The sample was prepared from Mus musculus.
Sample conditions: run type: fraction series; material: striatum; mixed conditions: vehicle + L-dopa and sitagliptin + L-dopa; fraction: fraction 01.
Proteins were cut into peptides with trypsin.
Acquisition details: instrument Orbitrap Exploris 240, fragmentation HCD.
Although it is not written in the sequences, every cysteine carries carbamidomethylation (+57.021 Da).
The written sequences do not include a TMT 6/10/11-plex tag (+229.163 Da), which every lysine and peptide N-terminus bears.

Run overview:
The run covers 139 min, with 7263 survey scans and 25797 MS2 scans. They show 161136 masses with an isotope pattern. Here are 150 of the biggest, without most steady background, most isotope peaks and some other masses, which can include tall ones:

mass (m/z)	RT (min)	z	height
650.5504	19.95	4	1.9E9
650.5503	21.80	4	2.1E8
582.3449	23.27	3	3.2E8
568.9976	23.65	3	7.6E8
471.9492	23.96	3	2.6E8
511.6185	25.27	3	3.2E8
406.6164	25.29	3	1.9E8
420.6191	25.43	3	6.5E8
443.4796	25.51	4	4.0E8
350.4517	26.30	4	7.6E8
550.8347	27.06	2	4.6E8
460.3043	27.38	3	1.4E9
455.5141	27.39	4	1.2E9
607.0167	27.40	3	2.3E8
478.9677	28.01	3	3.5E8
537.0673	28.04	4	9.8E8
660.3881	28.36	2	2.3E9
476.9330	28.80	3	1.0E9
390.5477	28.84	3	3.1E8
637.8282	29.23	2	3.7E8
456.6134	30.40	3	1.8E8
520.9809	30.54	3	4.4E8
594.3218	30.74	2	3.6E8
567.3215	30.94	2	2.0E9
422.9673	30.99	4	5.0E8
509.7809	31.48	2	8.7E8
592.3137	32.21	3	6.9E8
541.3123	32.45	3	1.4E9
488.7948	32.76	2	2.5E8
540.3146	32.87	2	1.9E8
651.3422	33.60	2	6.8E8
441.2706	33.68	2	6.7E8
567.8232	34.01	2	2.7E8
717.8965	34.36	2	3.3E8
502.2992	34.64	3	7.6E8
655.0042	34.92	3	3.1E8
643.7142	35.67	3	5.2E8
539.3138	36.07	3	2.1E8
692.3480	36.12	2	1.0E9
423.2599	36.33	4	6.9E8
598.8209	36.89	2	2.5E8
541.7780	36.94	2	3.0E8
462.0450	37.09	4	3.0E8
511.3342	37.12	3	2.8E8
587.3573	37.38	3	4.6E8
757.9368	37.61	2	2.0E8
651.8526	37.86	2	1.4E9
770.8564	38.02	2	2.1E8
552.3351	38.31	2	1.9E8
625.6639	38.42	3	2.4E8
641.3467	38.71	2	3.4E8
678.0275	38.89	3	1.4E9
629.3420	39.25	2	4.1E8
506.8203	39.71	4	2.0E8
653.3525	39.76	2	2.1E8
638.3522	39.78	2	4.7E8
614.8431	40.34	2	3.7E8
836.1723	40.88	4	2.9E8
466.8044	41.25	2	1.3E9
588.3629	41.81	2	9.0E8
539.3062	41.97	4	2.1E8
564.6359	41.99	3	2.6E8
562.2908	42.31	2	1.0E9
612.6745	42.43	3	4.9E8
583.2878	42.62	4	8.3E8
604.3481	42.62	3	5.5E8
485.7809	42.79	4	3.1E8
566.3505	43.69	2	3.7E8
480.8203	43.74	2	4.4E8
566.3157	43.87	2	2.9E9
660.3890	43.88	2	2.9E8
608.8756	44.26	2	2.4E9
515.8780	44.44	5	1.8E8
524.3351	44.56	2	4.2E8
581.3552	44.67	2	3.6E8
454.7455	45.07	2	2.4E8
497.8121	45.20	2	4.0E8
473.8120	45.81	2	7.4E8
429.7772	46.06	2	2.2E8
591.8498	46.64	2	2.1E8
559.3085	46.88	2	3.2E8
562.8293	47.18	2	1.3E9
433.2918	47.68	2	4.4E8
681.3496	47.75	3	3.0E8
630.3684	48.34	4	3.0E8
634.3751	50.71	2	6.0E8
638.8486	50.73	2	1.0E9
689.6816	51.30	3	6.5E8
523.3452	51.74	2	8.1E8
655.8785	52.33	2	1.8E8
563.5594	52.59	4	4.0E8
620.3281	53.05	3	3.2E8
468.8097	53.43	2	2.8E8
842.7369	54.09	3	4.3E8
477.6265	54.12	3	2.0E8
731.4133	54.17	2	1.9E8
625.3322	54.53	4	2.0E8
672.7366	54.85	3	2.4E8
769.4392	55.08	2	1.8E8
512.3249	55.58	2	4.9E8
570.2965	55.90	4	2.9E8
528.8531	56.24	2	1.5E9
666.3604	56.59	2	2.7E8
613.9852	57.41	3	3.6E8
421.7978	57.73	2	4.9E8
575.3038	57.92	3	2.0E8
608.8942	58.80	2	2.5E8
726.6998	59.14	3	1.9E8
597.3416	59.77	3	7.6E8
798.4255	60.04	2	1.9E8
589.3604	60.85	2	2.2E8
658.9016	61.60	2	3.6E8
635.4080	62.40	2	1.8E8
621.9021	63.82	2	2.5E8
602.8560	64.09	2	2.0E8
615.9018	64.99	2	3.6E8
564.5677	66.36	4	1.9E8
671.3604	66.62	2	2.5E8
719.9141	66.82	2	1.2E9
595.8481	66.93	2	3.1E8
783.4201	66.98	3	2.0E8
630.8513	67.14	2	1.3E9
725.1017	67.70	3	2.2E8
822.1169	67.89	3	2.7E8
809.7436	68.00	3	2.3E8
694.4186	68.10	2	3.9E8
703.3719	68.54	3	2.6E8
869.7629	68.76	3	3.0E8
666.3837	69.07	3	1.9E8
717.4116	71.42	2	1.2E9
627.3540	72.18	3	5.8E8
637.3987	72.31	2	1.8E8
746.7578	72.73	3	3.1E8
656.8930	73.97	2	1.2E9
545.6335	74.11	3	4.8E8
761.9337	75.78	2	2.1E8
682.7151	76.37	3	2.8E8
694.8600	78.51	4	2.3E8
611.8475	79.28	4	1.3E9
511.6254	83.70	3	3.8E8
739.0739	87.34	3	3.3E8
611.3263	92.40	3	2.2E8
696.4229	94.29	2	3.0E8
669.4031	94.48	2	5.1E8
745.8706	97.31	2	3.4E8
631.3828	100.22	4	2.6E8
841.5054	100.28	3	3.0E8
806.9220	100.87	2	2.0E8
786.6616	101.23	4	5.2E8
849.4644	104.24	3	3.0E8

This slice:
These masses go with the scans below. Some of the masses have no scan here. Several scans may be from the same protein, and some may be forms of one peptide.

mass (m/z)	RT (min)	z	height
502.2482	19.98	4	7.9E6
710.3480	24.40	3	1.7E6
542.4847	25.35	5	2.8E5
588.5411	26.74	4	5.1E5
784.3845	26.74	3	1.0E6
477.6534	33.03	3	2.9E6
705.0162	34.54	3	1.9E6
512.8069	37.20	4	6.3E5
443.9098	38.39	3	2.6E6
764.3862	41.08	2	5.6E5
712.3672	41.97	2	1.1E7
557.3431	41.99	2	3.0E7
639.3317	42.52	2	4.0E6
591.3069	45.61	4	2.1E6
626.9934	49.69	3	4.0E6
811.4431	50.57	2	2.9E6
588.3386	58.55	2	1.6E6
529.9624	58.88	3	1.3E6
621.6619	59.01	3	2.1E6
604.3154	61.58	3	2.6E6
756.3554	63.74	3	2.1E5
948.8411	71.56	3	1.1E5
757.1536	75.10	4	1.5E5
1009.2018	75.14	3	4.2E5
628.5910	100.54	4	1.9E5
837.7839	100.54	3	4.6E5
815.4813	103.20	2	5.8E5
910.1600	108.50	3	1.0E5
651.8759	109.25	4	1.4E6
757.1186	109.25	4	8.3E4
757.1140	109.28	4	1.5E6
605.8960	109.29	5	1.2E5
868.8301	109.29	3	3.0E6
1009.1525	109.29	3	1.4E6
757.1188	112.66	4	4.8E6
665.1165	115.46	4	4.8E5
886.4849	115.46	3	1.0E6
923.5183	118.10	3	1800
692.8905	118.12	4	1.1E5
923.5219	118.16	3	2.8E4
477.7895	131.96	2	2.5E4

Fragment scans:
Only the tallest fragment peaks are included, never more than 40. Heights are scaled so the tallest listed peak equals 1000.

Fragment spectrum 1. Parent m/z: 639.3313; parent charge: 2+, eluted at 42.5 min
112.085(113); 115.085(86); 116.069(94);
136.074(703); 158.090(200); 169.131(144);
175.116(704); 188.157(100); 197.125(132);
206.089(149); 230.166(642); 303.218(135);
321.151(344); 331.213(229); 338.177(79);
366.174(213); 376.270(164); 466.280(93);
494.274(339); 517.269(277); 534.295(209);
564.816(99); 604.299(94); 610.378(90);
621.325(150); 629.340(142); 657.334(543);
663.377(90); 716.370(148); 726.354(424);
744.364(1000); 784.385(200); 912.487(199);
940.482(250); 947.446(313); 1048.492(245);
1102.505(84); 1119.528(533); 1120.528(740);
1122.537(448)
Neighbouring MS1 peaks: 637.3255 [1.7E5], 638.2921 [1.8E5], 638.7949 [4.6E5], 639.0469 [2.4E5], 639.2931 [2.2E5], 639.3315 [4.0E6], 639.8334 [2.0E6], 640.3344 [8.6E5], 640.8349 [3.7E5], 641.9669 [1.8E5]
Interpreted peaks: 175.116 y1; 338.177 y2; 534.295 y4; 621.325 y5; 784.385 y6; 947.446 y7; 331.213 b1; 494.274 b2; 657.334 b3; 744.364 b4; 940.482 b6; 158.090 y1-NH3; 321.151 y2-NH3; 517.269 y4-NH3; 604.299 y5-NH3; 726.354 b4-H2O; 303.218 a1; 466.280 a2; 629.340 a3; 716.370 a4; 912.487 a6; 169.131 internal-PV-CO; 197.125 internal-PV; 112.085 immonium R-NH3; 136.074 immonium Y; 230.166 cleaved tag
Likeliest peptide: TYYSPVYR
Reliability: 0.99
Source protein: Plakophilin-4 (Pkp4, Q68FH0)

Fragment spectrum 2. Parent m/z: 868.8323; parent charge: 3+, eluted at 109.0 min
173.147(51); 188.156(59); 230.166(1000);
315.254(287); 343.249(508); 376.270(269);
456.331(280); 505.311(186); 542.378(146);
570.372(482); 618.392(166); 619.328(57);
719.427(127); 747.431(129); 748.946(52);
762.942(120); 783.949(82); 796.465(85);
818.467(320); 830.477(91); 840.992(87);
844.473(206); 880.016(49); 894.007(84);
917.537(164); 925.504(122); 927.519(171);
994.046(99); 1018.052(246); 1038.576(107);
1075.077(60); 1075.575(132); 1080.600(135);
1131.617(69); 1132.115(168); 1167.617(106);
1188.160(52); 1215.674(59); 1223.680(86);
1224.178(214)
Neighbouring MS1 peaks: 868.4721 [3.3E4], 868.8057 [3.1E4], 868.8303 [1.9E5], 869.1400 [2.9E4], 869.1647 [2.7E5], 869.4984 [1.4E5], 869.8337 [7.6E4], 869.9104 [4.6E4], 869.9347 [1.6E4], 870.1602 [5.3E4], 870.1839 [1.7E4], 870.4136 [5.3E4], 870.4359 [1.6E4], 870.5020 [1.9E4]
Interpreted peaks: 376.270 y1; 505.311 y2; 618.392 y3; 747.431 y4; 818.467 y5; 917.537 y6; 1080.600 y7; 719.427 y8(2+); 783.949 y9(2+); 1018.052 y13(2+); 1075.077 y14(2+); 1131.617 y15(2+); 343.249 b1; 456.331 b2; 570.372 b3; 796.465 b5; 925.504 b6; 1167.617 b8; 762.942 b9(2+); 844.473 b10(2+); 894.007 b11(2+); 994.046 b13(2+); 315.254 a1; 542.378 a3; 230.166 cleaved tag; 1075.575 y14(2+) 13C; 1132.115 y15(2+) 13C
Likeliest peptide: ILNPEEIEKYVAEIEK
Reliability: 0.99
Source protein: Proteasome subunit alpha type-7 (Psma7, Q9Z2U0)

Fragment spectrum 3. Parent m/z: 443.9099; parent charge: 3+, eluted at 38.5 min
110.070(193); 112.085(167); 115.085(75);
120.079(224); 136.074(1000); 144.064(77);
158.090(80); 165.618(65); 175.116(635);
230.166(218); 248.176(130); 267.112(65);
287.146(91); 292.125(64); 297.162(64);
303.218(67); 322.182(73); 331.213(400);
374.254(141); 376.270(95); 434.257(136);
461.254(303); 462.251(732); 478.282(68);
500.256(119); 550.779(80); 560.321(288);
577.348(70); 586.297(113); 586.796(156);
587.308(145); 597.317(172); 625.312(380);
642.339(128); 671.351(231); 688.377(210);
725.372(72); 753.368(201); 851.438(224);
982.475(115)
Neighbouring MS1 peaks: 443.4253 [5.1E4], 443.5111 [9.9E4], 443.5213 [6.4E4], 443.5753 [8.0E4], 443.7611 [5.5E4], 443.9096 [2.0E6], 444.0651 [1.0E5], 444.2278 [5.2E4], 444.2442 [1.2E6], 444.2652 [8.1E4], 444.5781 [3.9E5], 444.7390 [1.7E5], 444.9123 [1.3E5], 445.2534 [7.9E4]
Interpreted peaks: 175.116 y1; 478.282 y3; 577.348 y4; 500.256 y7(2+); 331.213 b1; 462.251 b2; 625.312 b3; 753.368 b4; 158.090 y1-NH3; 461.254 y3-NH3; 560.321 y4-NH3; 688.377 y5-NH3; 851.438 y6-NH3; 982.475 b6-NH3; 303.218 a1; 434.257 a2; 597.317 a3; 725.372 a4; 292.125 internal-YQ; 112.085 immonium R-NH3; 120.079 immonium F; 136.074 immonium Y; 230.166 cleaved tag
Likeliest peptide: TMYQVFRR
Reliability: 0.98
Source protein: Long-chain-fatty-acid--CoA ligase 6 (Acsl6, Q91WC3)

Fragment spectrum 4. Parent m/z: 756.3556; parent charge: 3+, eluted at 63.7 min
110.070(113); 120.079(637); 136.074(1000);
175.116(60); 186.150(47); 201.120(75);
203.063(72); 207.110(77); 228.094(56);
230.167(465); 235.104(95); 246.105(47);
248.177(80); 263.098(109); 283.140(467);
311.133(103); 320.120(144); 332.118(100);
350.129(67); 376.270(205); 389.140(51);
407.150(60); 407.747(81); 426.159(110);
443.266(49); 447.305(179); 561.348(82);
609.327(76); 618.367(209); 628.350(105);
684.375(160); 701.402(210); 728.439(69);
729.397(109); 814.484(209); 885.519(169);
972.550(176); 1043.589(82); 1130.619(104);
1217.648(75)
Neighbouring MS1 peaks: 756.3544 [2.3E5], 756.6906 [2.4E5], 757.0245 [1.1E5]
Interpreted peaks: none
Likeliest peptide: no reliable match

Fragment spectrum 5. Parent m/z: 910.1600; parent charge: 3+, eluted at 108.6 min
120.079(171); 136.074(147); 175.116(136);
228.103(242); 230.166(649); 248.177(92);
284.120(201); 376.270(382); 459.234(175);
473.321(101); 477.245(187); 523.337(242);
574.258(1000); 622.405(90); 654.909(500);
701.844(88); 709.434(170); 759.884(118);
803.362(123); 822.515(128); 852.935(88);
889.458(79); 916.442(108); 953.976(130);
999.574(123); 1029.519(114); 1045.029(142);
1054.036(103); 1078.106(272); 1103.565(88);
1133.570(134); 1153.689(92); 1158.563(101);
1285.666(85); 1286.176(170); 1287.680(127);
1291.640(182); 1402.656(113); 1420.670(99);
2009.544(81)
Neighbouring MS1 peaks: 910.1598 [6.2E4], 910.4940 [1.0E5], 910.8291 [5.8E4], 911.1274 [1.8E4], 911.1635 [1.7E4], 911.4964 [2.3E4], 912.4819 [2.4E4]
Interpreted peaks: 376.270 y1; 523.337 y2; 622.405 y3; 709.434 y4; 822.515 y5; 654.909 y7(2+); 1078.106 y15(2+); 459.234 b2; 574.258 b3; 803.362 b6; 916.442 b7; 1029.519 b8; 1158.563 b9; 1420.670 b11; 889.458 b12(2+); 953.976 b13(2+); 1054.036 b15(2+); 1103.565 b16(2+); 1402.656 b11-H2O; 1045.029 b15-H2O(2+); 120.079 immonium F; 230.166 cleaved tag
Likeliest peptide: DNN(+0.98)GTALLEFDKELSVFK
Reliability: 0.99
Source protein: Inositol polyphosphate-5-phosphatase A (Inpp5a, Q7TNC9)

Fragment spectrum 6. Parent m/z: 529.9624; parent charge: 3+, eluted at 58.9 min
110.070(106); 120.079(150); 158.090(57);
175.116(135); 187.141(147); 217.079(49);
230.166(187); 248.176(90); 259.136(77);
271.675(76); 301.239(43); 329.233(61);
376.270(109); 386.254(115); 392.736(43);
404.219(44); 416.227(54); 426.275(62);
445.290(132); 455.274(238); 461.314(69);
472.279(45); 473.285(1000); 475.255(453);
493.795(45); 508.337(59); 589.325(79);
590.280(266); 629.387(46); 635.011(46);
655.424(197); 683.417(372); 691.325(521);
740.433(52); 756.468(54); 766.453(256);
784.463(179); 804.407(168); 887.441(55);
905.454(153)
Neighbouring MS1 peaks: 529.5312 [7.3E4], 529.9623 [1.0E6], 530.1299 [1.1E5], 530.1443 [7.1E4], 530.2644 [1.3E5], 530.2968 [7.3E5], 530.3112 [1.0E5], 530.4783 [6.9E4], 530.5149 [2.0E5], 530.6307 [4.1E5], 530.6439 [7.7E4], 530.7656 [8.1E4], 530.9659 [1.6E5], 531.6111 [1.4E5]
Interpreted peaks: 175.116 y1; 404.219 y3; 475.255 y4; 590.280 y5; 691.325 y6; 804.407 y7; 905.454 y8; 329.233 b1; 386.254 b2; 473.285 b3; 683.417 b5; 784.463 b6; 158.090 y1-NH3; 259.136 y2-NH3; 887.441 y8-H2O; 455.274 b3-H2O; 766.453 b6-H2O; 301.239 a1; 445.290 a3; 655.424 a5; 756.468 a6; 217.079 internal-TD; 230.166 cleaved tag
Likeliest peptide: VGSPLTLTDAQTR
Reliability: 0.99
Source protein: Plakophilin-4 (Pkp4, Q68FH0)

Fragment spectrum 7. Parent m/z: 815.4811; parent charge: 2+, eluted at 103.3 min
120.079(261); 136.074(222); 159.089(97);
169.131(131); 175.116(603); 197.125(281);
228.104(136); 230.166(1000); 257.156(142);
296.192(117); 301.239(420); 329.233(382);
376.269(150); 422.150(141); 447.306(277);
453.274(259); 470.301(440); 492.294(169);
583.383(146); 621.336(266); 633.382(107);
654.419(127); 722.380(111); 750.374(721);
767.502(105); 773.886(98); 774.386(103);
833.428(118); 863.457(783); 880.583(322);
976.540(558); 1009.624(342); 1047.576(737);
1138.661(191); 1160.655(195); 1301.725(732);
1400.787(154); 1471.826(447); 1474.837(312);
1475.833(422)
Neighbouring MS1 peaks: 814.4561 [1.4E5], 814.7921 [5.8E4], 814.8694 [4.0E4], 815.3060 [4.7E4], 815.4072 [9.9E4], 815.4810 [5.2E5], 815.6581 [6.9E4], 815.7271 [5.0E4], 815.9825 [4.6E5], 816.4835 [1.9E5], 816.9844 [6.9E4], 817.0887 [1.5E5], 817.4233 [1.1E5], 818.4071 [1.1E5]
Interpreted peaks: 175.116 y1; 470.301 y4; 583.383 y5; 654.419 y6; 767.502 y7; 880.583 y8; 1009.624 y9; 1138.661 y10; 1301.725 y11; 329.233 b1; 492.294 b2; 621.336 b3; 750.374 b4; 863.457 b5; 976.540 b6; 1047.576 b7; 1160.655 b8; 257.156 y2-NH3; 453.274 y4-NH3; 301.239 a1; 722.380 a4; 169.131 internal-PV-CO; 197.125 internal-PV; 296.192 internal-PVV; 422.150 internal-YEE; 136.074 immonium Y; 230.166 cleaved tag
Likeliest peptide: VYEELLAIPVVR
Reliability: 0.99
Source protein: Bifunctional glutamate/proline--tRNA ligase (Eprs1, Q8CGC7)

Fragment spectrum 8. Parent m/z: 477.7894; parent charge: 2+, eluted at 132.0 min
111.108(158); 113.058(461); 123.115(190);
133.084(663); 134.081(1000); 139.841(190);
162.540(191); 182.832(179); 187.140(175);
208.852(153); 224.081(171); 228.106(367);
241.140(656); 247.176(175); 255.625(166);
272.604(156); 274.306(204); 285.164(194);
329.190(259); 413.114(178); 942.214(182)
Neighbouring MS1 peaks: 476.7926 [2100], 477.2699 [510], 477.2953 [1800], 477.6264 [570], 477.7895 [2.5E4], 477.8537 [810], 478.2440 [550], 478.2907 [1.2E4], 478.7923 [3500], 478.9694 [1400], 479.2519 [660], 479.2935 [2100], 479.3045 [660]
Interpreted peaks: none
Likeliest peptide: unidentified

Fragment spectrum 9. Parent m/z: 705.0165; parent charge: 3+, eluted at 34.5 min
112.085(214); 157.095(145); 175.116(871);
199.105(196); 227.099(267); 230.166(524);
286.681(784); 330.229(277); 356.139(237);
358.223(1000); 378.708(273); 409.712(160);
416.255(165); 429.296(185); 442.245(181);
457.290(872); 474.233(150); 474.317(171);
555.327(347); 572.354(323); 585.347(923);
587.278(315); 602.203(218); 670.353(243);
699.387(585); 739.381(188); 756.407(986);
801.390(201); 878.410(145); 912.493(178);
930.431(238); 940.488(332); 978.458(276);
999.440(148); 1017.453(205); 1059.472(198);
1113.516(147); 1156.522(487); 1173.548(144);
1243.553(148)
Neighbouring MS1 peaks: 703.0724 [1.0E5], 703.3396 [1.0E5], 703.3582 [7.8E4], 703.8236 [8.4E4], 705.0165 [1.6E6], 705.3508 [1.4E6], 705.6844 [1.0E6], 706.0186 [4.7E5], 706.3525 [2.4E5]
Interpreted peaks: 175.116 y1; 572.354 y4; 286.681 y4(2+); 409.712 y6(2+); 474.233 y7(2+); 1173.548 y9; 587.278 y9(2+); 878.410 y15(2+); 358.223 b1; 457.290 b2; 585.347 b3; 699.387 b4; 756.407 b5; 940.488 b7; 442.245 y3-NH3; 555.327 y4-NH3; 670.353 y5-NH3; 801.390 y6-NH3; 930.431 y7-NH3; 1059.472 y8-NH3; 1156.522 y9-NH3; 1243.553 y10-NH3; 739.381 b5-NH3; 330.229 a1; 429.296 a2; 912.493 a7; 199.105 internal-PE-CO; 227.099 internal-PE; 356.139 internal-PEE; 602.203 internal-PEEMD; 112.085 immonium R-NH3; 230.166 cleaved tag
Likeliest peptide: QVQNGPSPEEMDIQRR
Reliability: 0.99
Source protein: Ena/VASP-like protein (Evl, F8WJB9)

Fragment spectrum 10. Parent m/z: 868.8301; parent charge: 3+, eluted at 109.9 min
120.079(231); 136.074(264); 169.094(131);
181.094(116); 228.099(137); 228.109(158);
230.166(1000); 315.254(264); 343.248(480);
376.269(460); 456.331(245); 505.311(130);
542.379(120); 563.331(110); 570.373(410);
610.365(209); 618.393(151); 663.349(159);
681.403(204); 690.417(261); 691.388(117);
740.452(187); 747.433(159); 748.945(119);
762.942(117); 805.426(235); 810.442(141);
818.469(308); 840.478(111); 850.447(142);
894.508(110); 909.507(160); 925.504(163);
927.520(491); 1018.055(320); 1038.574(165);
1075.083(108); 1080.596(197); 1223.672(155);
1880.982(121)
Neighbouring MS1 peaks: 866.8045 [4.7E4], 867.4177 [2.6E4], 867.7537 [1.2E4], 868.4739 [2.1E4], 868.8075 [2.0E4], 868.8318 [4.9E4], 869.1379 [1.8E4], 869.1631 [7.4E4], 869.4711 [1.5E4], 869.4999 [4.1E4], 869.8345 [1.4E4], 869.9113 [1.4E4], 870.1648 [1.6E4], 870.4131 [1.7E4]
Same precursor as scan 2. The peaks in common include scan 2's y1, y2, y3, y4, y5, y7, y13(2+) and y14(2+).
Interpreted peaks: 376.269 y1; 505.311 y2; 618.393 y3; 747.433 y4; 818.469 y5; 1080.596 y7; 1018.055 y13(2+); 1075.083 y14(2+); 343.248 b1; 456.331 b2; 570.373 b3; 925.504 b6; 762.942 b9(2+); 315.254 a1; 542.379 a3; 136.074 immonium Y; 230.166 cleaved tag
Likeliest peptide: ILNPEEIEKYVAEIEK
Reliability: 0.99
Source protein: Proteasome subunit alpha type-7 (Psma7, Q9Z2U0)

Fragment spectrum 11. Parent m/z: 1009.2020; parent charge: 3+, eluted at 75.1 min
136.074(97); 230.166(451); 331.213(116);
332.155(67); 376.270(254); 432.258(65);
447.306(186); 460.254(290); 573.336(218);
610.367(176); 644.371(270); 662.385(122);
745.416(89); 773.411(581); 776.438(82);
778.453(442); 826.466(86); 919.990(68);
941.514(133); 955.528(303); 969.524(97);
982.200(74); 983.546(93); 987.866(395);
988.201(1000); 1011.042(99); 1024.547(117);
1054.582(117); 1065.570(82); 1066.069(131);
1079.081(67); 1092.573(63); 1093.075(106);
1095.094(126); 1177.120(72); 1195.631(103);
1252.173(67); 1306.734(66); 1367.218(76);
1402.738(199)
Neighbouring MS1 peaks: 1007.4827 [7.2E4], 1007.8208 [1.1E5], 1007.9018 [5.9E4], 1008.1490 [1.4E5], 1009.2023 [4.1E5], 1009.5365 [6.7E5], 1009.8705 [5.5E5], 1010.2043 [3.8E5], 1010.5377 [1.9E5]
Interpreted peaks: 376.270 y1; 447.306 y2; 610.367 y3; 778.453 y5; 941.514 y6; 331.213 b1; 460.254 b2; 573.336 b3; 644.371 b4; 773.411 b5; 983.546 b7; 1054.582 b8; 662.385 b10(2+); 919.990 b15(2+); 969.524 b16(2+); 1024.547 y7-CH4SO; 1306.734 b10-NH3; 432.258 a2; 745.416 a5; 987.866 precursor-CH4SO(3+); 332.155 internal-YPA; 136.074 immonium Y; 230.166 cleaved tag; 988.201 precursor-CH4SO(3+) 13C
Likeliest peptide: TELAEPIAIRPTSETVM(+15.99)YPAYAK
Reliability: 0.99
Source protein: Bifunctional glutamate/proline--tRNA ligase (Eprs1, Q8CGC7)

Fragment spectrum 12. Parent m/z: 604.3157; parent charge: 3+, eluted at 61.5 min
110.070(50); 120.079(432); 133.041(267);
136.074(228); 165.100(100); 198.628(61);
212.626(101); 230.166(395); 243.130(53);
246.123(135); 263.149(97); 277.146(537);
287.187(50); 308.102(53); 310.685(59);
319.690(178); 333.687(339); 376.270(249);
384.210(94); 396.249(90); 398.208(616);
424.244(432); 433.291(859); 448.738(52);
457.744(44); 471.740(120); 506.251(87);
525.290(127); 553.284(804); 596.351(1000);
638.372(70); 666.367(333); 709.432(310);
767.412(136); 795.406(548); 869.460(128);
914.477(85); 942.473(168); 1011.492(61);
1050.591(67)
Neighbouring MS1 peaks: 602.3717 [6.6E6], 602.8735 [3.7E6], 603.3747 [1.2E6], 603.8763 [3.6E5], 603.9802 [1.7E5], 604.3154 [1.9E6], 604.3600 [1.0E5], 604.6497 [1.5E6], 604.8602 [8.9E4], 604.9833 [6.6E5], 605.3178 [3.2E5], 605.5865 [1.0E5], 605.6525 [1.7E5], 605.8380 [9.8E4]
Interpreted peaks: 376.270 y1; 433.291 y2; 596.351 y3; 709.432 y4; 869.460 y5; 287.187 b1; 424.244 b2; 212.626 b2(2+); 553.284 b3; 277.146 b3(2+); 666.367 b4; 333.687 b4(2+); 795.406 b5; 398.208 b5(2+); 942.473 b6; 471.740 b6(2+); 396.249 a2; 525.290 a3; 638.372 a4; 767.412 a5; 914.477 a6; 243.130 internal-EL; 308.102 internal-FC; 110.070 immonium H; 120.079 immonium F; 133.041 immonium C(cam); 136.074 immonium Y; 230.166 cleaved tag
Likeliest peptide: GHELEFCLYGK
Reliability: 0.99
Source protein: Sortilin (Sort1, Q6PHU5)

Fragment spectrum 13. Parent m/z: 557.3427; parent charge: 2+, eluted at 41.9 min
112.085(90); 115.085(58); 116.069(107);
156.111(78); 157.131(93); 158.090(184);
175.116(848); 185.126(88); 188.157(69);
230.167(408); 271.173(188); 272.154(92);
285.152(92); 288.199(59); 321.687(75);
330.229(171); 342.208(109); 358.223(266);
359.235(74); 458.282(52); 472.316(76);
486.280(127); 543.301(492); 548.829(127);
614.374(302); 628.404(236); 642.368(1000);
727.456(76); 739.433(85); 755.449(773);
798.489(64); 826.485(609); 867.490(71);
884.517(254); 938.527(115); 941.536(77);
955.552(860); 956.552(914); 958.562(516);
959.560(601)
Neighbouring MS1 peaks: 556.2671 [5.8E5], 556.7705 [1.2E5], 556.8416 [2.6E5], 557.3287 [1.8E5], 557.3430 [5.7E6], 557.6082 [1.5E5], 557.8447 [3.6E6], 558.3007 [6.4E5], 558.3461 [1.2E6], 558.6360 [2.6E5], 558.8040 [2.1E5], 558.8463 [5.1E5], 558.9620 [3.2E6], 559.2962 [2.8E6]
Interpreted peaks: 175.116 y1; 288.199 y2; 359.235 y3; 472.316 y4; 628.404 y6; 358.223 b1; 486.280 b2; 543.301 b3; 642.368 b4; 755.449 b5; 826.485 b6; 158.090 y1-NH3; 271.173 y2-NH3; 342.208 y3-NH3; 739.433 y7-NH3; 330.229 a1; 458.282 a2; 614.374 a4; 727.456 a5; 798.489 a6; 548.829 precursor-NH3(2+); 157.131 internal-LA-CO; 185.126 internal-LA; 285.152 internal-QGV; 112.085 immonium R-NH3; 230.167 cleaved tag
Likeliest peptide: QQGVLALR
Reliability: 0.99
Source protein: Methionine--tRNA ligase, cytoplasmic (Mars1, Q68FL6)

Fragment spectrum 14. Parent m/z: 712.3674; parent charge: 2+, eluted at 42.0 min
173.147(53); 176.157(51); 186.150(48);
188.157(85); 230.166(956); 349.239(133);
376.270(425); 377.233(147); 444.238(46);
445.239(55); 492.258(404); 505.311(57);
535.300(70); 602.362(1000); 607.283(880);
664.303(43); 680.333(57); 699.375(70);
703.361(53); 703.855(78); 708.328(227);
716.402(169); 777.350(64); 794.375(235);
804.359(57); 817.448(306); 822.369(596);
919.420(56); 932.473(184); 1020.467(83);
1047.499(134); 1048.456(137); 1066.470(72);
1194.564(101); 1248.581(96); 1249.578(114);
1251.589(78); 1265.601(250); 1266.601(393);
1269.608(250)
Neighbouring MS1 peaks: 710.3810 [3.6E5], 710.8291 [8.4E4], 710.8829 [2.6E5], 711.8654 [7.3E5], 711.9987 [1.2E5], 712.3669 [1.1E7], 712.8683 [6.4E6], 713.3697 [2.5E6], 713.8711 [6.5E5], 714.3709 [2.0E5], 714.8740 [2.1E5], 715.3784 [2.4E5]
Interpreted peaks: 376.270 y1; 505.311 y2; 602.362 y3; 716.402 y4; 817.448 y5; 932.473 y6; 1047.499 y7; 377.233 b1; 492.258 b2; 607.283 b3; 708.328 b4; 822.369 b5; 919.420 b6; 1048.456 b7; 699.375 y4-NH3; 804.359 b5-H2O; 349.239 a1; 680.333 a4; 794.375 a5; 1020.467 a7; 703.361 precursor-H2O(2+); 703.855 precursor-NH3(2+); 230.166 cleaved tag
Likeliest peptide: FDDTNPEK
Reliability: 0.99
Source protein: Bifunctional glutamate/proline--tRNA ligase (Eprs1, Q8CGC7) (or a close relative)

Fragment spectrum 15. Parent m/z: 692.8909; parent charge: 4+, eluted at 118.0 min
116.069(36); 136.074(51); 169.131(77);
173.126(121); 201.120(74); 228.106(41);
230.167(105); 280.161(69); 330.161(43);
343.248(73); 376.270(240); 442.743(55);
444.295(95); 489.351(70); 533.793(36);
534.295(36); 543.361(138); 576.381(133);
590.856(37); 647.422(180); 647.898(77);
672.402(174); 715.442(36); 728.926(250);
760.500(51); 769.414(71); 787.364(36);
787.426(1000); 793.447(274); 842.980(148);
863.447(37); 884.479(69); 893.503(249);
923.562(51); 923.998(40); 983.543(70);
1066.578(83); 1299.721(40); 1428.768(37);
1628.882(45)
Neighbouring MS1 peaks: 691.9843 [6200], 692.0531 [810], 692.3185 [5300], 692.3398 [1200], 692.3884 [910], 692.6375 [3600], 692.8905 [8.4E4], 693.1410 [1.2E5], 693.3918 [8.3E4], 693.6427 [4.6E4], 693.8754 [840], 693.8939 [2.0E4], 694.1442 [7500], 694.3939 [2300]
Interpreted peaks: 376.270 y1; 489.351 y2; 576.381 y3; 647.422 y4; 760.500 y5; 923.562 y6; 590.856 y8(2+); 728.926 y10(2+); 793.447 y11(2+); 842.980 y12(2+); 893.503 y13(2+); 343.248 b1; 444.295 b2; 543.361 b3; 672.402 b4; 787.426 b5; 884.479 b6; 983.543 b7; 769.414 b5-H2O; 1066.578 b8-H2O; 173.126 internal-TV-CO; 201.120 internal-TV; 330.161 internal-TVE; 534.295 internal-YITR; 136.074 immonium Y; 230.167 cleaved tag
Likeliest peptide: LTVEDPVTVEYITRYIASLK
Reliability: 0.99
Source protein: Proteasome subunit alpha type-7 (Psma7, Q9Z2U0)

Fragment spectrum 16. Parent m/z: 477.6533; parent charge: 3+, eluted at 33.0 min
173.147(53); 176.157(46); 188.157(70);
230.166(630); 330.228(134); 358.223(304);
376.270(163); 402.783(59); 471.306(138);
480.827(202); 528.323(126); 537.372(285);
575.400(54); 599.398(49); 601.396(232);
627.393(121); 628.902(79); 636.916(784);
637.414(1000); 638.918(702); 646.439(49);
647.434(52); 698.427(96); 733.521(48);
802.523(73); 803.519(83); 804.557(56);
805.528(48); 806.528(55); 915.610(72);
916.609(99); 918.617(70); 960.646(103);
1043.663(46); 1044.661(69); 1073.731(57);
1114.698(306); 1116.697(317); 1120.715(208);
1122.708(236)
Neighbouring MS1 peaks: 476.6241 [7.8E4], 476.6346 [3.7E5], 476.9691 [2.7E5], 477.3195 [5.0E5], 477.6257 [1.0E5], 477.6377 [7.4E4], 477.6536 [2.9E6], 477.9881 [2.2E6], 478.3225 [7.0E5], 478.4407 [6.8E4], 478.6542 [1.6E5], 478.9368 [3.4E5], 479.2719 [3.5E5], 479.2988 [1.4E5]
Interpreted peaks: 376.270 y1; 733.521 y2; 804.557 y3; 402.783 y3(2+); 960.646 y5; 480.827 y5(2+); 1073.731 y6; 537.372 y6(2+); 358.223 b1; 471.306 b2; 528.323 b3; 627.393 b4; 698.427 b5; 330.228 a1; 599.398 a4; 230.166 cleaved tag
Likeliest peptide: QLGVAKK
Reliability: 0.99
Source protein: Amidophosphoribosyltransferase (Ppat, Q8CIH9)

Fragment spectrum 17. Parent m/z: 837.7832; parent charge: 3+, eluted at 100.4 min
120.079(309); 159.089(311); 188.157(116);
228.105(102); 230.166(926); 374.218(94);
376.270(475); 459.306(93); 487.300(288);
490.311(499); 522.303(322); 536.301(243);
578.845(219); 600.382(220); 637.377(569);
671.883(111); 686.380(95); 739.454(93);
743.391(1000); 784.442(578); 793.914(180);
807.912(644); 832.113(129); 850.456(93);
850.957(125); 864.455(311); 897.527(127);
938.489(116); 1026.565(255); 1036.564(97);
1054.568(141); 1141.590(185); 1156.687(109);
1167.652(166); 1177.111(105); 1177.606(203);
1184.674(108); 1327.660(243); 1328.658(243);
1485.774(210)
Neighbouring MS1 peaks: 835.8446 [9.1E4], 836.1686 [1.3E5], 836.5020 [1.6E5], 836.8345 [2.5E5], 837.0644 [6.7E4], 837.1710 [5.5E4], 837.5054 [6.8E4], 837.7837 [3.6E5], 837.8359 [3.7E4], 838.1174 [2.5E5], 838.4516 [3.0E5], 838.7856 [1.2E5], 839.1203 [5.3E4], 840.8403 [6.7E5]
Interpreted peaks: 376.270 y1; 490.311 y2; 637.377 y3; 784.442 y4; 897.527 y5; 1026.565 y6; 1141.590 y7; 1327.660 y8; 374.218 b2; 487.300 b3; 600.382 b4; 536.301 b8(2+); 1184.674 b9; 1485.774 b11; 743.391 b11(2+); 807.912 b12(2+); 864.455 b13(2+); 739.454 b5-NH3; 1054.568 b8-NH3; 1167.652 b9-NH3; 459.306 a3; 1156.687 a9; 832.113 precursor-NH3(3+); 120.079 immonium F; 159.089 immonium W; 230.166 cleaved tag; 1328.658 y8 13C
Likeliest peptide: SGIIRNNSIWDELFFNK
Reliability: 0.99
Source protein: Long-chain-fatty-acid--CoA ligase 6 (Acsl6, Q91WC3)

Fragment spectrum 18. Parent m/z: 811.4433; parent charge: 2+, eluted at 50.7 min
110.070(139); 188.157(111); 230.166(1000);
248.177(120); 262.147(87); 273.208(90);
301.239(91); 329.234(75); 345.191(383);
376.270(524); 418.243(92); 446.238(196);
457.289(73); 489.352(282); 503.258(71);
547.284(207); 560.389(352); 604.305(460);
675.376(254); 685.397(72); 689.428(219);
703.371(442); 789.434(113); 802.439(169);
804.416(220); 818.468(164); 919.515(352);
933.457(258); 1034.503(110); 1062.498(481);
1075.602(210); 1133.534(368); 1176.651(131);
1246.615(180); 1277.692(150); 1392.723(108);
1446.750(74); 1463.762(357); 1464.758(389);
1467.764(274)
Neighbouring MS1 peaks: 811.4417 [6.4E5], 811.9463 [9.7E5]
Interpreted peaks: none
Likeliest peptide: unknown

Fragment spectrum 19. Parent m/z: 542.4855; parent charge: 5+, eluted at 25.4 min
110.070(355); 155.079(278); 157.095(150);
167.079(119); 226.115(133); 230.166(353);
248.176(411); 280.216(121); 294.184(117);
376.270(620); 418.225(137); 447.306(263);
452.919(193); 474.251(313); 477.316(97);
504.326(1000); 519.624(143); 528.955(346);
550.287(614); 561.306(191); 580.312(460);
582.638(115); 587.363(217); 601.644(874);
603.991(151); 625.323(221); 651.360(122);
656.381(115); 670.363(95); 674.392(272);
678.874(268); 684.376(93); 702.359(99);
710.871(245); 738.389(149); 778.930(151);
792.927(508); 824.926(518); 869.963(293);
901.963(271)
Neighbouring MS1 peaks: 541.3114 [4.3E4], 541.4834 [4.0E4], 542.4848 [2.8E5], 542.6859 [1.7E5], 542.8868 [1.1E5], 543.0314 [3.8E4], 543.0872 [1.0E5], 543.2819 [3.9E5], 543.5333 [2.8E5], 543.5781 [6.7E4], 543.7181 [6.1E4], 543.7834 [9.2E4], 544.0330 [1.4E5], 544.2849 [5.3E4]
Interpreted peaks: 376.270 y1; 447.306 y2; 504.326 y3; 651.360 y4; 738.389 y5; 418.225 y6(2+); 710.871 b8(2+); 474.251 b8(3+); 824.926 b10(2+); 550.287 b10(3+); 582.638 b11(3+); 901.963 b12(2+); 601.644 b12(3+); 625.323 b13(3+); 587.363 y4-CH4SO; 674.392 y5-CH4SO; 702.359 b8-NH3(2+); 155.079 internal-PG; 226.115 internal-PGA; 230.166 cleaved tag
Likeliest peptide: KM(+15.99)TARDQDVEPGAPSM(+15.99)GAK
Reliability: 0.99
Source protein: Bifunctional glutamate/proline--tRNA ligase (Eprs1, Q8CGC7)

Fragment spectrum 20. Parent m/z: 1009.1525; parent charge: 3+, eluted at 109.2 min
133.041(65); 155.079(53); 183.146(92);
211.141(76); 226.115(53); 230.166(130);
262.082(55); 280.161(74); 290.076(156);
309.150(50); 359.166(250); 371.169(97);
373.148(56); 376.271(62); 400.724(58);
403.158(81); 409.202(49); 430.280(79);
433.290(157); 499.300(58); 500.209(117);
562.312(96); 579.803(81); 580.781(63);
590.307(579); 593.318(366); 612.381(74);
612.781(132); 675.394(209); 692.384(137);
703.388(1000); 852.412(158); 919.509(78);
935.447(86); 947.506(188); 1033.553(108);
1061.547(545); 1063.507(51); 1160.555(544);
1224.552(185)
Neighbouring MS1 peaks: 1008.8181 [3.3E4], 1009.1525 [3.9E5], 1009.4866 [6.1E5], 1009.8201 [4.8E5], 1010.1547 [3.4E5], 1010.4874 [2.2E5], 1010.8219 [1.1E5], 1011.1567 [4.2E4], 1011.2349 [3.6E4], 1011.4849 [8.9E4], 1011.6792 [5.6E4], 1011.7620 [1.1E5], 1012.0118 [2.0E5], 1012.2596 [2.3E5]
Interpreted peaks: 376.271 y1; 433.290 y2; 593.318 y3; 692.384 y4; 852.412 y5; 1224.552 y9; 612.781 y9(2+); 430.280 b2; 590.307 b3; 703.388 b4; 947.506 b6; 1061.547 b7; 935.447 y6-CH4SO; 1063.507 y8-CH4SO; 1160.555 y9-CH4SO; 580.781 y9-CH4SO(2+); 562.312 a3; 675.394 a4; 919.509 a6; 1033.553 a7; 155.079 internal-PG; 183.146 internal-IP-CO; 211.141 internal-IP; 226.115 internal-QP; 262.082 internal-CE-CO; 290.076 internal-CE; 359.166 internal-PFN; 371.169 internal-CIP; 373.148 internal-PGAM(+15.99); 403.158 internal-LCE; 500.209 internal-PLCE; 133.041 immonium C(cam); 230.166 cleaved tag
Likeliest peptide: SLCIPFNPLCELQPGAM(+15.99)CVCGK
Reliability: 0.99
Source protein: Bifunctional glutamate/proline--tRNA ligase (Eprs1, Q8CGC7)

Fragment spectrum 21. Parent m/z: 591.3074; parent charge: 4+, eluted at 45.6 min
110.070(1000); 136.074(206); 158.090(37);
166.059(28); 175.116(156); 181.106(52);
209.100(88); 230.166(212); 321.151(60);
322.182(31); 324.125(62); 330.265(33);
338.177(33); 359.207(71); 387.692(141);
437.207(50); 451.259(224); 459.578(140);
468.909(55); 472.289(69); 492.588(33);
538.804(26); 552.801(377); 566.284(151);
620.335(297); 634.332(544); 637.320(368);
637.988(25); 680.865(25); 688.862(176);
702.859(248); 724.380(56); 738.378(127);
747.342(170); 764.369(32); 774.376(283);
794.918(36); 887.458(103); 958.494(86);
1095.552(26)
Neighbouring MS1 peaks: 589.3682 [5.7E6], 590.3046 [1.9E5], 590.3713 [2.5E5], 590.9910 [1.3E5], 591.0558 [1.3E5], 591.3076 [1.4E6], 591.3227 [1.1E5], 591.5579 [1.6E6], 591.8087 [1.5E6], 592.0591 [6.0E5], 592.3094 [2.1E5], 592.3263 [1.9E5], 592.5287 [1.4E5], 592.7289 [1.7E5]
Interpreted peaks: 175.116 y1; 338.177 y2; 451.259 y3; 566.284 y4; 637.320 y5; 774.376 y6; 387.692 y6(2+); 887.458 y7; 958.494 y8; 1095.552 y9; 359.207 b1; 472.289 b2; 747.342 b4; 552.801 b5(2+); 634.332 b6(2+); 702.859 b7(2+); 468.909 b7(3+); 738.378 b8(2+); 492.588 b8(3+); 794.918 b9(2+); 637.988 b12(3+); 158.090 y1-NH3; 321.151 y2-NH3; 181.106 internal-HA-CO; 209.100 internal-HA; 322.182 internal-HAI; 324.125 internal-HAD; 437.207 internal-IHAD; 110.070 immonium H; 136.074 immonium Y; 230.166 cleaved tag
Likeliest peptide: EICDKYHAIHADIYR
Reliability: 0.99
Source protein: Methionine--tRNA ligase, cytoplasmic (Mars1, Q68FL6)

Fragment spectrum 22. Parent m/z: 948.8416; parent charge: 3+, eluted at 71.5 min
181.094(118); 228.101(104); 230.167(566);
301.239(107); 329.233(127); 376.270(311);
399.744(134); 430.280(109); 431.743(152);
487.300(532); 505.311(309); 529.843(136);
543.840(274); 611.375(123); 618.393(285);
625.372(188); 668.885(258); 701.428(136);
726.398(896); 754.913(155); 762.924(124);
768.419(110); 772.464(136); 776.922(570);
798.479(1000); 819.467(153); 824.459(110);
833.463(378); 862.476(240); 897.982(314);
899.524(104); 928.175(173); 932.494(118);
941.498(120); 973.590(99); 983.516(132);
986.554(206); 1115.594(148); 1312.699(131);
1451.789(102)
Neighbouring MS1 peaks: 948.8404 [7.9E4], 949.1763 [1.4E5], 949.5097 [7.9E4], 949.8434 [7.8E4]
Interpreted peaks: 376.270 y1; 505.311 y2; 618.393 y3; 862.476 y5; 431.743 y5(2+); 329.233 b1; 430.280 b2; 487.300 b3; 973.590 b5; 543.840 b6(2+); 625.372 b7(2+); 668.885 b8(2+); 1451.789 b9; 726.398 b9(2+); 776.922 b10(2+); 833.463 b11(2+); 897.982 b12(2+); 941.498 b13(2+); 701.428 y4-CH4SO; 798.479 y5-CH4SO; 399.744 y5-CH4SO(2+); 899.524 y6-CH4SO; 986.554 y7-CH4SO; 1115.594 y8-CH4SO; 824.459 b11-H2O(2+); 932.494 b13-H2O(2+); 983.516 b14-NH3(2+); 301.239 a1; 230.167 cleaved tag
Likeliest peptide: VTGKEIYSDTLESTPM(+15.99)LEK
Reliability: 0.99
Source protein: Inositol polyphosphate-5-phosphatase A (Inpp5a, Q7TNC9)

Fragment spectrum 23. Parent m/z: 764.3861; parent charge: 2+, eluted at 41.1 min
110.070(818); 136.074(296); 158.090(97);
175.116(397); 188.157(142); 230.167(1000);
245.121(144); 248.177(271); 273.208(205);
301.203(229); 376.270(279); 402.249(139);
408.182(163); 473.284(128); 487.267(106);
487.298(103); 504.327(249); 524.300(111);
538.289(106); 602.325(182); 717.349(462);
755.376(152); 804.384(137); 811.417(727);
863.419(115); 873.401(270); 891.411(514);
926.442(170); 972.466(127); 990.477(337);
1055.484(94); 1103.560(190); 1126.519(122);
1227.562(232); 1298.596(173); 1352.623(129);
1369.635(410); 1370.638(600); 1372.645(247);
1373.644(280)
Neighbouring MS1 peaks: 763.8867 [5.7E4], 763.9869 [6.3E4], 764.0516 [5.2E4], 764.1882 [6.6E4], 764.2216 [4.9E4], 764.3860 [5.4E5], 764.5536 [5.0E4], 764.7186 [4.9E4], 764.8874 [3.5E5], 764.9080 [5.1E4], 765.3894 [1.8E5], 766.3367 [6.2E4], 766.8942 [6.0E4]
Interpreted peaks: 175.116 y1; 538.289 y4; 811.417 y7; 926.442 y8; 1055.484 y9; 1126.519 y10; 1227.562 y11; 301.203 b1; 402.249 b2; 473.284 b3; 602.325 b4; 717.349 b5; 804.384 b6; 891.411 b7; 990.477 b8; 1103.560 b9; 158.090 y1-NH3; 245.121 y2-NH3; 408.182 y3-NH3; 873.401 b7-H2O; 972.466 b8-H2O; 273.208 a1; 863.419 a7; 755.376 precursor-H2O(2+); 136.074 immonium Y; 230.167 cleaved tag
Likeliest peptide: ATAEDSSVLYSR
Reliability: 0.99
Source protein: Bifunctional glutamate/proline--tRNA ligase (Eprs1, Q8CGC7)

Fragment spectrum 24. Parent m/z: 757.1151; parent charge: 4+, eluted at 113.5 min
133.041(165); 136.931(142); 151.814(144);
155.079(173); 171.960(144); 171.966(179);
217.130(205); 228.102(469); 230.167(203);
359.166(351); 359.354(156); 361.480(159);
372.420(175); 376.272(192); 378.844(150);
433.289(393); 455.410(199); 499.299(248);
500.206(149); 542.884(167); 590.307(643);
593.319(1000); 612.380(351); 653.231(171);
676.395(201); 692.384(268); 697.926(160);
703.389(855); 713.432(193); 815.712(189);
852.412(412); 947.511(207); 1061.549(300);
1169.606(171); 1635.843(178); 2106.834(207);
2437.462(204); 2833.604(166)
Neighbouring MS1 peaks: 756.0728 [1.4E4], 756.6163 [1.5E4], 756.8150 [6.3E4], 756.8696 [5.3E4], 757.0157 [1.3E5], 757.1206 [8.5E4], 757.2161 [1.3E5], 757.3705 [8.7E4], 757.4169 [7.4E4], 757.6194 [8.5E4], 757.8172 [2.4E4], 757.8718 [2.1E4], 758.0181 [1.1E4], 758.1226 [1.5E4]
Same neutral mass as scan 20, in a different charge state, but 4 min later. The peaks in common include that scan's b4, b6, b7, y1, y2, y3, y4 and y5.
Interpreted peaks: 376.272 y1; 433.289 y2; 593.319 y3; 692.384 y4; 852.412 y5; 590.307 b3; 703.389 b4; 947.511 b6; 1061.549 b7; 155.079 internal-PG; 359.166 internal-PFN; 500.206 internal-PLCE; 133.041 immonium C(cam); 230.167 cleaved tag
Likeliest peptide: SLCIPFNPLCELQPGAM(+15.99)CVCGK
Reliability: 0.90
Source protein: Bifunctional glutamate/proline--tRNA ligase (Eprs1, Q8CGC7)

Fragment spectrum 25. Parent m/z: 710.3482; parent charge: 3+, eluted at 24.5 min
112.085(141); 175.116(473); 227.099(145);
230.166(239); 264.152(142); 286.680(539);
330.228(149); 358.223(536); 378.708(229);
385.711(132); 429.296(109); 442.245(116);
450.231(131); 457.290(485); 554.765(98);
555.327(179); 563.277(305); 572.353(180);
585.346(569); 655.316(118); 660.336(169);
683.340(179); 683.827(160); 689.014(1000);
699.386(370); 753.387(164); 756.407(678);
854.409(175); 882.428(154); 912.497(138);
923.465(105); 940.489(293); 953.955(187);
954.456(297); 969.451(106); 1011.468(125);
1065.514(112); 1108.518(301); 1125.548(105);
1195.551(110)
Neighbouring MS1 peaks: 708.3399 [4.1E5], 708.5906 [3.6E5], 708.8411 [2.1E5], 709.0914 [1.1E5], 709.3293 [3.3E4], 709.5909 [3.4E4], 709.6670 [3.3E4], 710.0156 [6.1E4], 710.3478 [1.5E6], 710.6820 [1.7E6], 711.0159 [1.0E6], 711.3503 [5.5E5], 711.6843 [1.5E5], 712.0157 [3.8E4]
Relative to scan 9, this peptide measures about 16.00 Da heavier. The peaks in common include that scan's b2, b3, b4, b5, b7, y1, y4 and y4(2+).
Interpreted peaks: 175.116 y1; 572.353 y4; 286.680 y4(2+); 358.223 b1; 457.290 b2; 585.346 b3; 699.386 b4; 756.407 b5; 940.489 b7; 442.245 y3-NH3; 555.327 y4-NH3; 1125.548 y9-CH4SO; 923.465 b7-NH3; 969.451 b15-NH3(2+); 330.228 a1; 429.296 a2; 912.497 a7; 689.014 precursor-CH4SO(3+); 227.099 internal-PE; 112.085 immonium R-NH3; 230.166 cleaved tag
Likeliest peptide: QVQNGPSPEEM(+15.99)DIQRR
Reliability: 0.99
Source protein: Ena/VASP-like protein (Evl, F8WJB9)

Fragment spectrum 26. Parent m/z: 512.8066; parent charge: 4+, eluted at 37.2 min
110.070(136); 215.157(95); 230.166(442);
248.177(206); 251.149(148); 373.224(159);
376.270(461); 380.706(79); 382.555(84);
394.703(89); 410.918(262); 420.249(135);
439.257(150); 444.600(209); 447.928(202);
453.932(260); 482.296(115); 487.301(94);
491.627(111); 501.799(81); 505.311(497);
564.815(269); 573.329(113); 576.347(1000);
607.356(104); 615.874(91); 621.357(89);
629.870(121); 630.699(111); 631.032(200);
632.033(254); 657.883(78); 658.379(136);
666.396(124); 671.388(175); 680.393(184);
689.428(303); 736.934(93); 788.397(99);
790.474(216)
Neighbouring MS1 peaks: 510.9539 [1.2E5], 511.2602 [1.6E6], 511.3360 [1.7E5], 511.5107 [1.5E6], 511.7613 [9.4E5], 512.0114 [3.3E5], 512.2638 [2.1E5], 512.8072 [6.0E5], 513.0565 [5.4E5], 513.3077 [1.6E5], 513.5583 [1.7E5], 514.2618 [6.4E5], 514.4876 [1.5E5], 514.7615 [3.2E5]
Interpreted peaks: 376.270 y1; 505.311 y2; 576.347 y3; 689.428 y4; 790.474 y5; 251.149 b2(2+); 788.397 b5; 394.703 b5(2+); 573.329 b6(2+); 382.555 b6(3+); 629.870 b7(2+); 420.249 b7(3+); 680.393 b8(2+); 453.932 b8(3+); 736.934 b9(2+); 491.627 b9(3+); 487.301 y2-H2O; 564.815 b6-NH3(2+); 621.357 b7-NH3(2+); 671.388 b8-H2O(2+); 230.166 cleaved tag
Likeliest peptide: RDTGEKLTIAEK
Reliability: 0.99
Source protein: Bifunctional glutamate/proline--tRNA ligase (Eprs1, Q8CGC7)

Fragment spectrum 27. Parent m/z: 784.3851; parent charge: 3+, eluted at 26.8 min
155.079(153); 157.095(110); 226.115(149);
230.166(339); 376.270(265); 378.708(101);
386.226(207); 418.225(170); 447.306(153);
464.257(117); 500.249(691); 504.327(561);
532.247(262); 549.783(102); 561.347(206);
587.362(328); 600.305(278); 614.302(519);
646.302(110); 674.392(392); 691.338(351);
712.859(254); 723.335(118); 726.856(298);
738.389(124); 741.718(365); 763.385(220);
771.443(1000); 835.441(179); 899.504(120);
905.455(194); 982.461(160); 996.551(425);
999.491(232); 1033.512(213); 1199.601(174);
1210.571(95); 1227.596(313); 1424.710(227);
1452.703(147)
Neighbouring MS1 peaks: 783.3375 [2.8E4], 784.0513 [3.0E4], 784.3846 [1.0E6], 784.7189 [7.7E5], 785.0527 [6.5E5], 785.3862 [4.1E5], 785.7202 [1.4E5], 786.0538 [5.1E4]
Compared with scan 19, this peptide measures about 357.26 Da lighter. Recurring here: that scan's y1, y2, y3, y5 and y6(2+). Moved by the same mass, divided by the ion's charge: that scan's b8(2+) to 532.247 (b7(2+) here), b10(2+) to 646.302 (b9(2+) here), b12(2+) to 723.335 (b11(2+) here).
Interpreted peaks: 376.270 y1; 447.306 y2; 504.327 y3; 738.389 y5; 835.441 y6; 418.225 y6(2+); 532.247 b7(2+); 646.302 b9(2+); 723.335 b11(2+); 587.362 y4-CH4SO; 674.392 y5-CH4SO; 771.443 y6-CH4SO; 386.226 y6-CH4SO(2+); 899.504 y8-CH4SO; 996.551 y9-CH4SO; 999.491 b7-CH4SO; 1227.596 b9-CH4SO; 1452.703 b12-CH4SO; 230.166 cleaved tag
Likeliest peptide: M(+15.99)TARDQDVEPGAPSM(+15.99)GAK
Reliability: 0.90
Source protein: Bifunctional glutamate/proline--tRNA ligase (Eprs1, Q8CGC7)

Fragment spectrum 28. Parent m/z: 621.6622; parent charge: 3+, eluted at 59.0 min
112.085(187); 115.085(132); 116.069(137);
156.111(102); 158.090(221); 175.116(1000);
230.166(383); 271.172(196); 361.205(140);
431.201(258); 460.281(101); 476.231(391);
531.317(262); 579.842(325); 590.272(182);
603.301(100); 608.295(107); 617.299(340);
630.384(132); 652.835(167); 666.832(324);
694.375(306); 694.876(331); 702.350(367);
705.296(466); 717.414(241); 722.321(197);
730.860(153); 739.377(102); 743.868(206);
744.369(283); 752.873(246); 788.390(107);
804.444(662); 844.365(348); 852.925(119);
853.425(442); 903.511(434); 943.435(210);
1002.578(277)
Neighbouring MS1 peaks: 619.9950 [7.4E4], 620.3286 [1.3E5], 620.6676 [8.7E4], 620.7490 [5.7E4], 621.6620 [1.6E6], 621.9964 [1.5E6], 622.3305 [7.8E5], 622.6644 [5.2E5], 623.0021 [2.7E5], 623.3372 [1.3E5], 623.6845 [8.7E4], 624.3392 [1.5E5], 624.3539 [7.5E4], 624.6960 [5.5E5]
Interpreted peaks: 175.116 y1; 460.281 y4; 531.317 y5; 630.384 y6; 717.414 y7; 804.444 y8; 903.511 y9; 1002.578 y10; 579.842 y11(2+); 694.375 y13(2+); 361.205 b1; 476.231 b2; 590.272 b3; 705.296 b4; 431.201 b5(2+); 617.299 b9(2+); 666.832 b10(2+); 702.350 b11(2+); 752.873 b12(2+); 788.390 b13(2+); 158.090 y1-NH3; 271.172 y2-NH3; 844.365 b5-NH3; 943.435 b6-NH3; 608.295 b9-H2O(2+); 743.868 b12-H2O(2+); 112.085 immonium R-NH3; 230.166 cleaved tag; 694.876 y13(2+) 13C; 744.369 b12-H2O(2+) 13C
Likeliest peptide: MDNDRVVSSVATALR
Reliability: 0.99
Source protein: Plakophilin-4 (Pkp4, Q68FH0)

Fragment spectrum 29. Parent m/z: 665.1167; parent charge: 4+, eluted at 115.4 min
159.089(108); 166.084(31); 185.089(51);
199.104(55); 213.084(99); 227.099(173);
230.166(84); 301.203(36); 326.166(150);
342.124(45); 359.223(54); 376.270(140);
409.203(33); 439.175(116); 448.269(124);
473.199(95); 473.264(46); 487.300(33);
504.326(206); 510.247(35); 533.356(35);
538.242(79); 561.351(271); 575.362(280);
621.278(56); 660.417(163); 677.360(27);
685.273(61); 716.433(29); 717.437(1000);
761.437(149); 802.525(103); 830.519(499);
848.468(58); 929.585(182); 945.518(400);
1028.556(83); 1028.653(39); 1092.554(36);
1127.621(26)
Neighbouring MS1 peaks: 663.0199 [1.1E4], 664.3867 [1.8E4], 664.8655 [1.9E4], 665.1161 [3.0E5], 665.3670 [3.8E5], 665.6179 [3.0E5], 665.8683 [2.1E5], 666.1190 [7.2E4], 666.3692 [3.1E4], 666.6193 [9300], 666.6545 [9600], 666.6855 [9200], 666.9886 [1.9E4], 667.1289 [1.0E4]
Interpreted peaks: 376.270 y1; 504.326 y2; 575.362 y3; 761.437 y4; 848.468 y5; 945.518 y6; 473.264 y6(2+); 1092.554 y7; 301.203 b1; 448.269 b2; 561.351 b3; 660.417 b4; 717.437 b5; 830.519 b6; 929.585 b7; 1028.653 b8; 487.300 y2-NH3; 1028.556 y7-CH4SO; 1127.621 y8-CH4SO; 533.356 a3; 802.525 a6; 185.089 internal-PS; 199.104 internal-PE-CO; 213.084 internal-PD; 227.099 internal-PE; 326.166 internal-PEV; 342.124 internal-DPE; 409.203 internal-VPDP; 439.175 internal-PDPE; 473.199 internal-PEVM(+15.99); 538.242 internal-PDPEV; 685.273 internal-PDPEVM(+15.99); 159.089 immonium W; 230.166 cleaved tag
Likeliest peptide: AFLVGIVVPDPEVM(+15.99)PSWAQK
Reliability: 0.99
Source protein: Long-chain-fatty-acid--CoA ligase 6 (Acsl6, Q91WC3)

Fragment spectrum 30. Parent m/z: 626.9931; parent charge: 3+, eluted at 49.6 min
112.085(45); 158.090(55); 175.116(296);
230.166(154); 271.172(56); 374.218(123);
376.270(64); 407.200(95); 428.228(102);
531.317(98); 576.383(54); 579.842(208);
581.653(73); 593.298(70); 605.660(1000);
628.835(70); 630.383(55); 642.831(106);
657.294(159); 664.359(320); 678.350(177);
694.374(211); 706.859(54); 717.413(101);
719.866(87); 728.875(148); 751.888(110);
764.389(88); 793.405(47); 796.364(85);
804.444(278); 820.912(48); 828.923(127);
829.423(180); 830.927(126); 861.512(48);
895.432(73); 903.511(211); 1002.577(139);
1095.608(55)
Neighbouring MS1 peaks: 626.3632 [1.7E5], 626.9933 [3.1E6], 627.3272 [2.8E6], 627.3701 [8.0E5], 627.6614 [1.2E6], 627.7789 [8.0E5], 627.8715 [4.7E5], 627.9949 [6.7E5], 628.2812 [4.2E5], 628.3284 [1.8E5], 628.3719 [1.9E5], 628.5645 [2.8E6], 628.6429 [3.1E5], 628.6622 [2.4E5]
Relative to scan 28, this peptide measures about 15.99 Da heavier. Shared peaks include that scan's y5, y6, y7, y8, y9, y10, y11(2+) and y13(2+).
Interpreted peaks: 175.116 y1; 531.317 y5; 630.383 y6; 717.413 y7; 804.444 y8; 903.511 y9; 1002.577 y10; 579.842 y11(2+); 694.374 y13(2+); 751.888 y14(2+); 158.090 y1-NH3; 271.172 y2-NH3; 628.835 y12-NH3(2+); 428.228 b2-CH4SO; 657.294 b4-CH4SO; 605.660 precursor-CH4SO(3+); 112.085 immonium R-NH3; 230.166 cleaved tag
Likeliest peptide: M(+15.99)DNDRVVSSVATALR
Reliability: 0.99
Source protein: Plakophilin-4 (Pkp4, Q68FH0)

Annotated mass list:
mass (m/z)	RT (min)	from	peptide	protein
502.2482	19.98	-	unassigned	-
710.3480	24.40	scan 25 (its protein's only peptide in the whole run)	QVQNGPSPEEM(+15.99)DIQRR	Evl (rests on one peptide)
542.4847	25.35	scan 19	KM(+15.99)TARDQDVEPGAPSM(+15.99)GAK	Eprs1
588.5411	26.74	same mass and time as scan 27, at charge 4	M(+15.99)TARDQDVEPGAPSM(+15.99)GAK	Eprs1
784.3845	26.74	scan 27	M(+15.99)TARDQDVEPGAPSM(+15.99)GAK	Eprs1
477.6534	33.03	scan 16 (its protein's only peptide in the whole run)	QLGVAKK	Ppat (rests on one peptide)
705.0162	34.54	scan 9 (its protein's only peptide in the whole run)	QVQNGPSPEEMDIQRR	Evl (rests on one peptide)
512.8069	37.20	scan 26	RDTGEKLTIAEK	Eprs1
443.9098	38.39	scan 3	TMYQVFRR	Acsl6
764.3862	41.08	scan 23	ATAEDSSVLYSR	Eprs1
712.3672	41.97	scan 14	FDDTNPEK	Eprs1 (or a close relative)
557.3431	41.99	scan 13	QQGVLALR	Mars1
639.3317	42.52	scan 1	TYYSPVYR	Pkp4
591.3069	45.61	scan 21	EICDKYHAIHADIYR	Mars1
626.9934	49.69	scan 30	M(+15.99)DNDRVVSSVATALR	Pkp4
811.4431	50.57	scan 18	unassigned	-
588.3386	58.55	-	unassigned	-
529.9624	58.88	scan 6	VGSPLTLTDAQTR	Pkp4
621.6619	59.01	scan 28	MDNDRVVSSVATALR	Pkp4
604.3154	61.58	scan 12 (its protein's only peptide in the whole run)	GHELEFCLYGK	Sort1 (rests on one peptide)
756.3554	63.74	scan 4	unassigned	-
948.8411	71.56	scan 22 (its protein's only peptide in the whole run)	VTGKEIYSDTLESTPM(+15.99)LEK	Inpp5a (rests on one peptide)
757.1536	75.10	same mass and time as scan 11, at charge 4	TELAEPIAIRPTSETVM(+15.99)YPAYAK	Eprs1
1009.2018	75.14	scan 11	TELAEPIAIRPTSETVM(+15.99)YPAYAK	Eprs1
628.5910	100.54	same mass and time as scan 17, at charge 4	SGIIRNNSIWDELFFNK	Acsl6
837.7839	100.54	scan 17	SGIIRNNSIWDELFFNK	Acsl6
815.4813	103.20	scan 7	VYEELLAIPVVR	Eprs1
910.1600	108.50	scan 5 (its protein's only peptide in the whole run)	DNN(+0.98)GTALLEFDKELSVFK	Inpp5a (rests on one peptide)
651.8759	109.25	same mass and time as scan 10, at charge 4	ILNPEEIEKYVAEIEK	Psma7
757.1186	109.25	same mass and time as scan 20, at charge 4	SLCIPFNPLCELQPGAM(+15.99)CVCGK	Eprs1
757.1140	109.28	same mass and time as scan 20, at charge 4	SLCIPFNPLCELQPGAM(+15.99)CVCGK	Eprs1
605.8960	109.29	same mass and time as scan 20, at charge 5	SLCIPFNPLCELQPGAM(+15.99)CVCGK	Eprs1
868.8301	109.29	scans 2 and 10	ILNPEEIEKYVAEIEK	Psma7
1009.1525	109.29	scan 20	SLCIPFNPLCELQPGAM(+15.99)CVCGK	Eprs1
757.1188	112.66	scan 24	SLCIPFNPLCELQPGAM(+15.99)CVCGK	Eprs1
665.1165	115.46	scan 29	AFLVGIVVPDPEVM(+15.99)PSWAQK	Acsl6
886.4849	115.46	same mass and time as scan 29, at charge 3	AFLVGIVVPDPEVM(+15.99)PSWAQK	Acsl6
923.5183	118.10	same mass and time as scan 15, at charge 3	LTVEDPVTVEYITRYIASLK	Psma7
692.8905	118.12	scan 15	LTVEDPVTVEYITRYIASLK	Psma7
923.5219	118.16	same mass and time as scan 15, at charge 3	LTVEDPVTVEYITRYIASLK	Psma7
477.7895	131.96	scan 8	unassigned	-

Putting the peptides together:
- Scans 1, 6, 28 and 30: 3 peptides of Plakophilin-4 (Pkp4, Q68FH0). These scans cover residues 311-323, 418-425 and 882-896 of its 1190 residues.
- Scans 2, 10 and 15: 2 peptides of Proteasome subunit alpha type-7 (Psma7, Q9Z2U0). These scans cover residues 96-115 and 219-234 of its 248 residues.
- Scans 3, 17 and 29: 3 peptides of Long-chain-fatty-acid--CoA ligase 6 (Acsl6, Q91WC3). These scans cover residues 91-98, 403-419 and 595-614 of its 697 residues.
- Scans 5 and 22: 2 peptides of Inositol polyphosphate-5-phosphatase A (Inpp5a, Q7TNC9). These scans cover residues 130-148 and 296-313 of its 412 residues.
- Scans 7, 11, 14, 19, 20, 23, 24, 26 and 27: 8 peptides of Bifunctional glutamate/proline--tRNA ligase (Eprs1, Q8CGC7). These scans cover residues 236-243, 745-756, 1110-1132, 1196-1207, 1384-1395 and 1459-1499 of its 1512 residues. 1 of the peptides could also come from a close relative.
- Scans 13 and 21: 2 peptides of Methionine--tRNA ligase, cytoplasmic (Mars1, Q68FL6). These scans cover residues 192-199 and 333-347 of its 902 residues.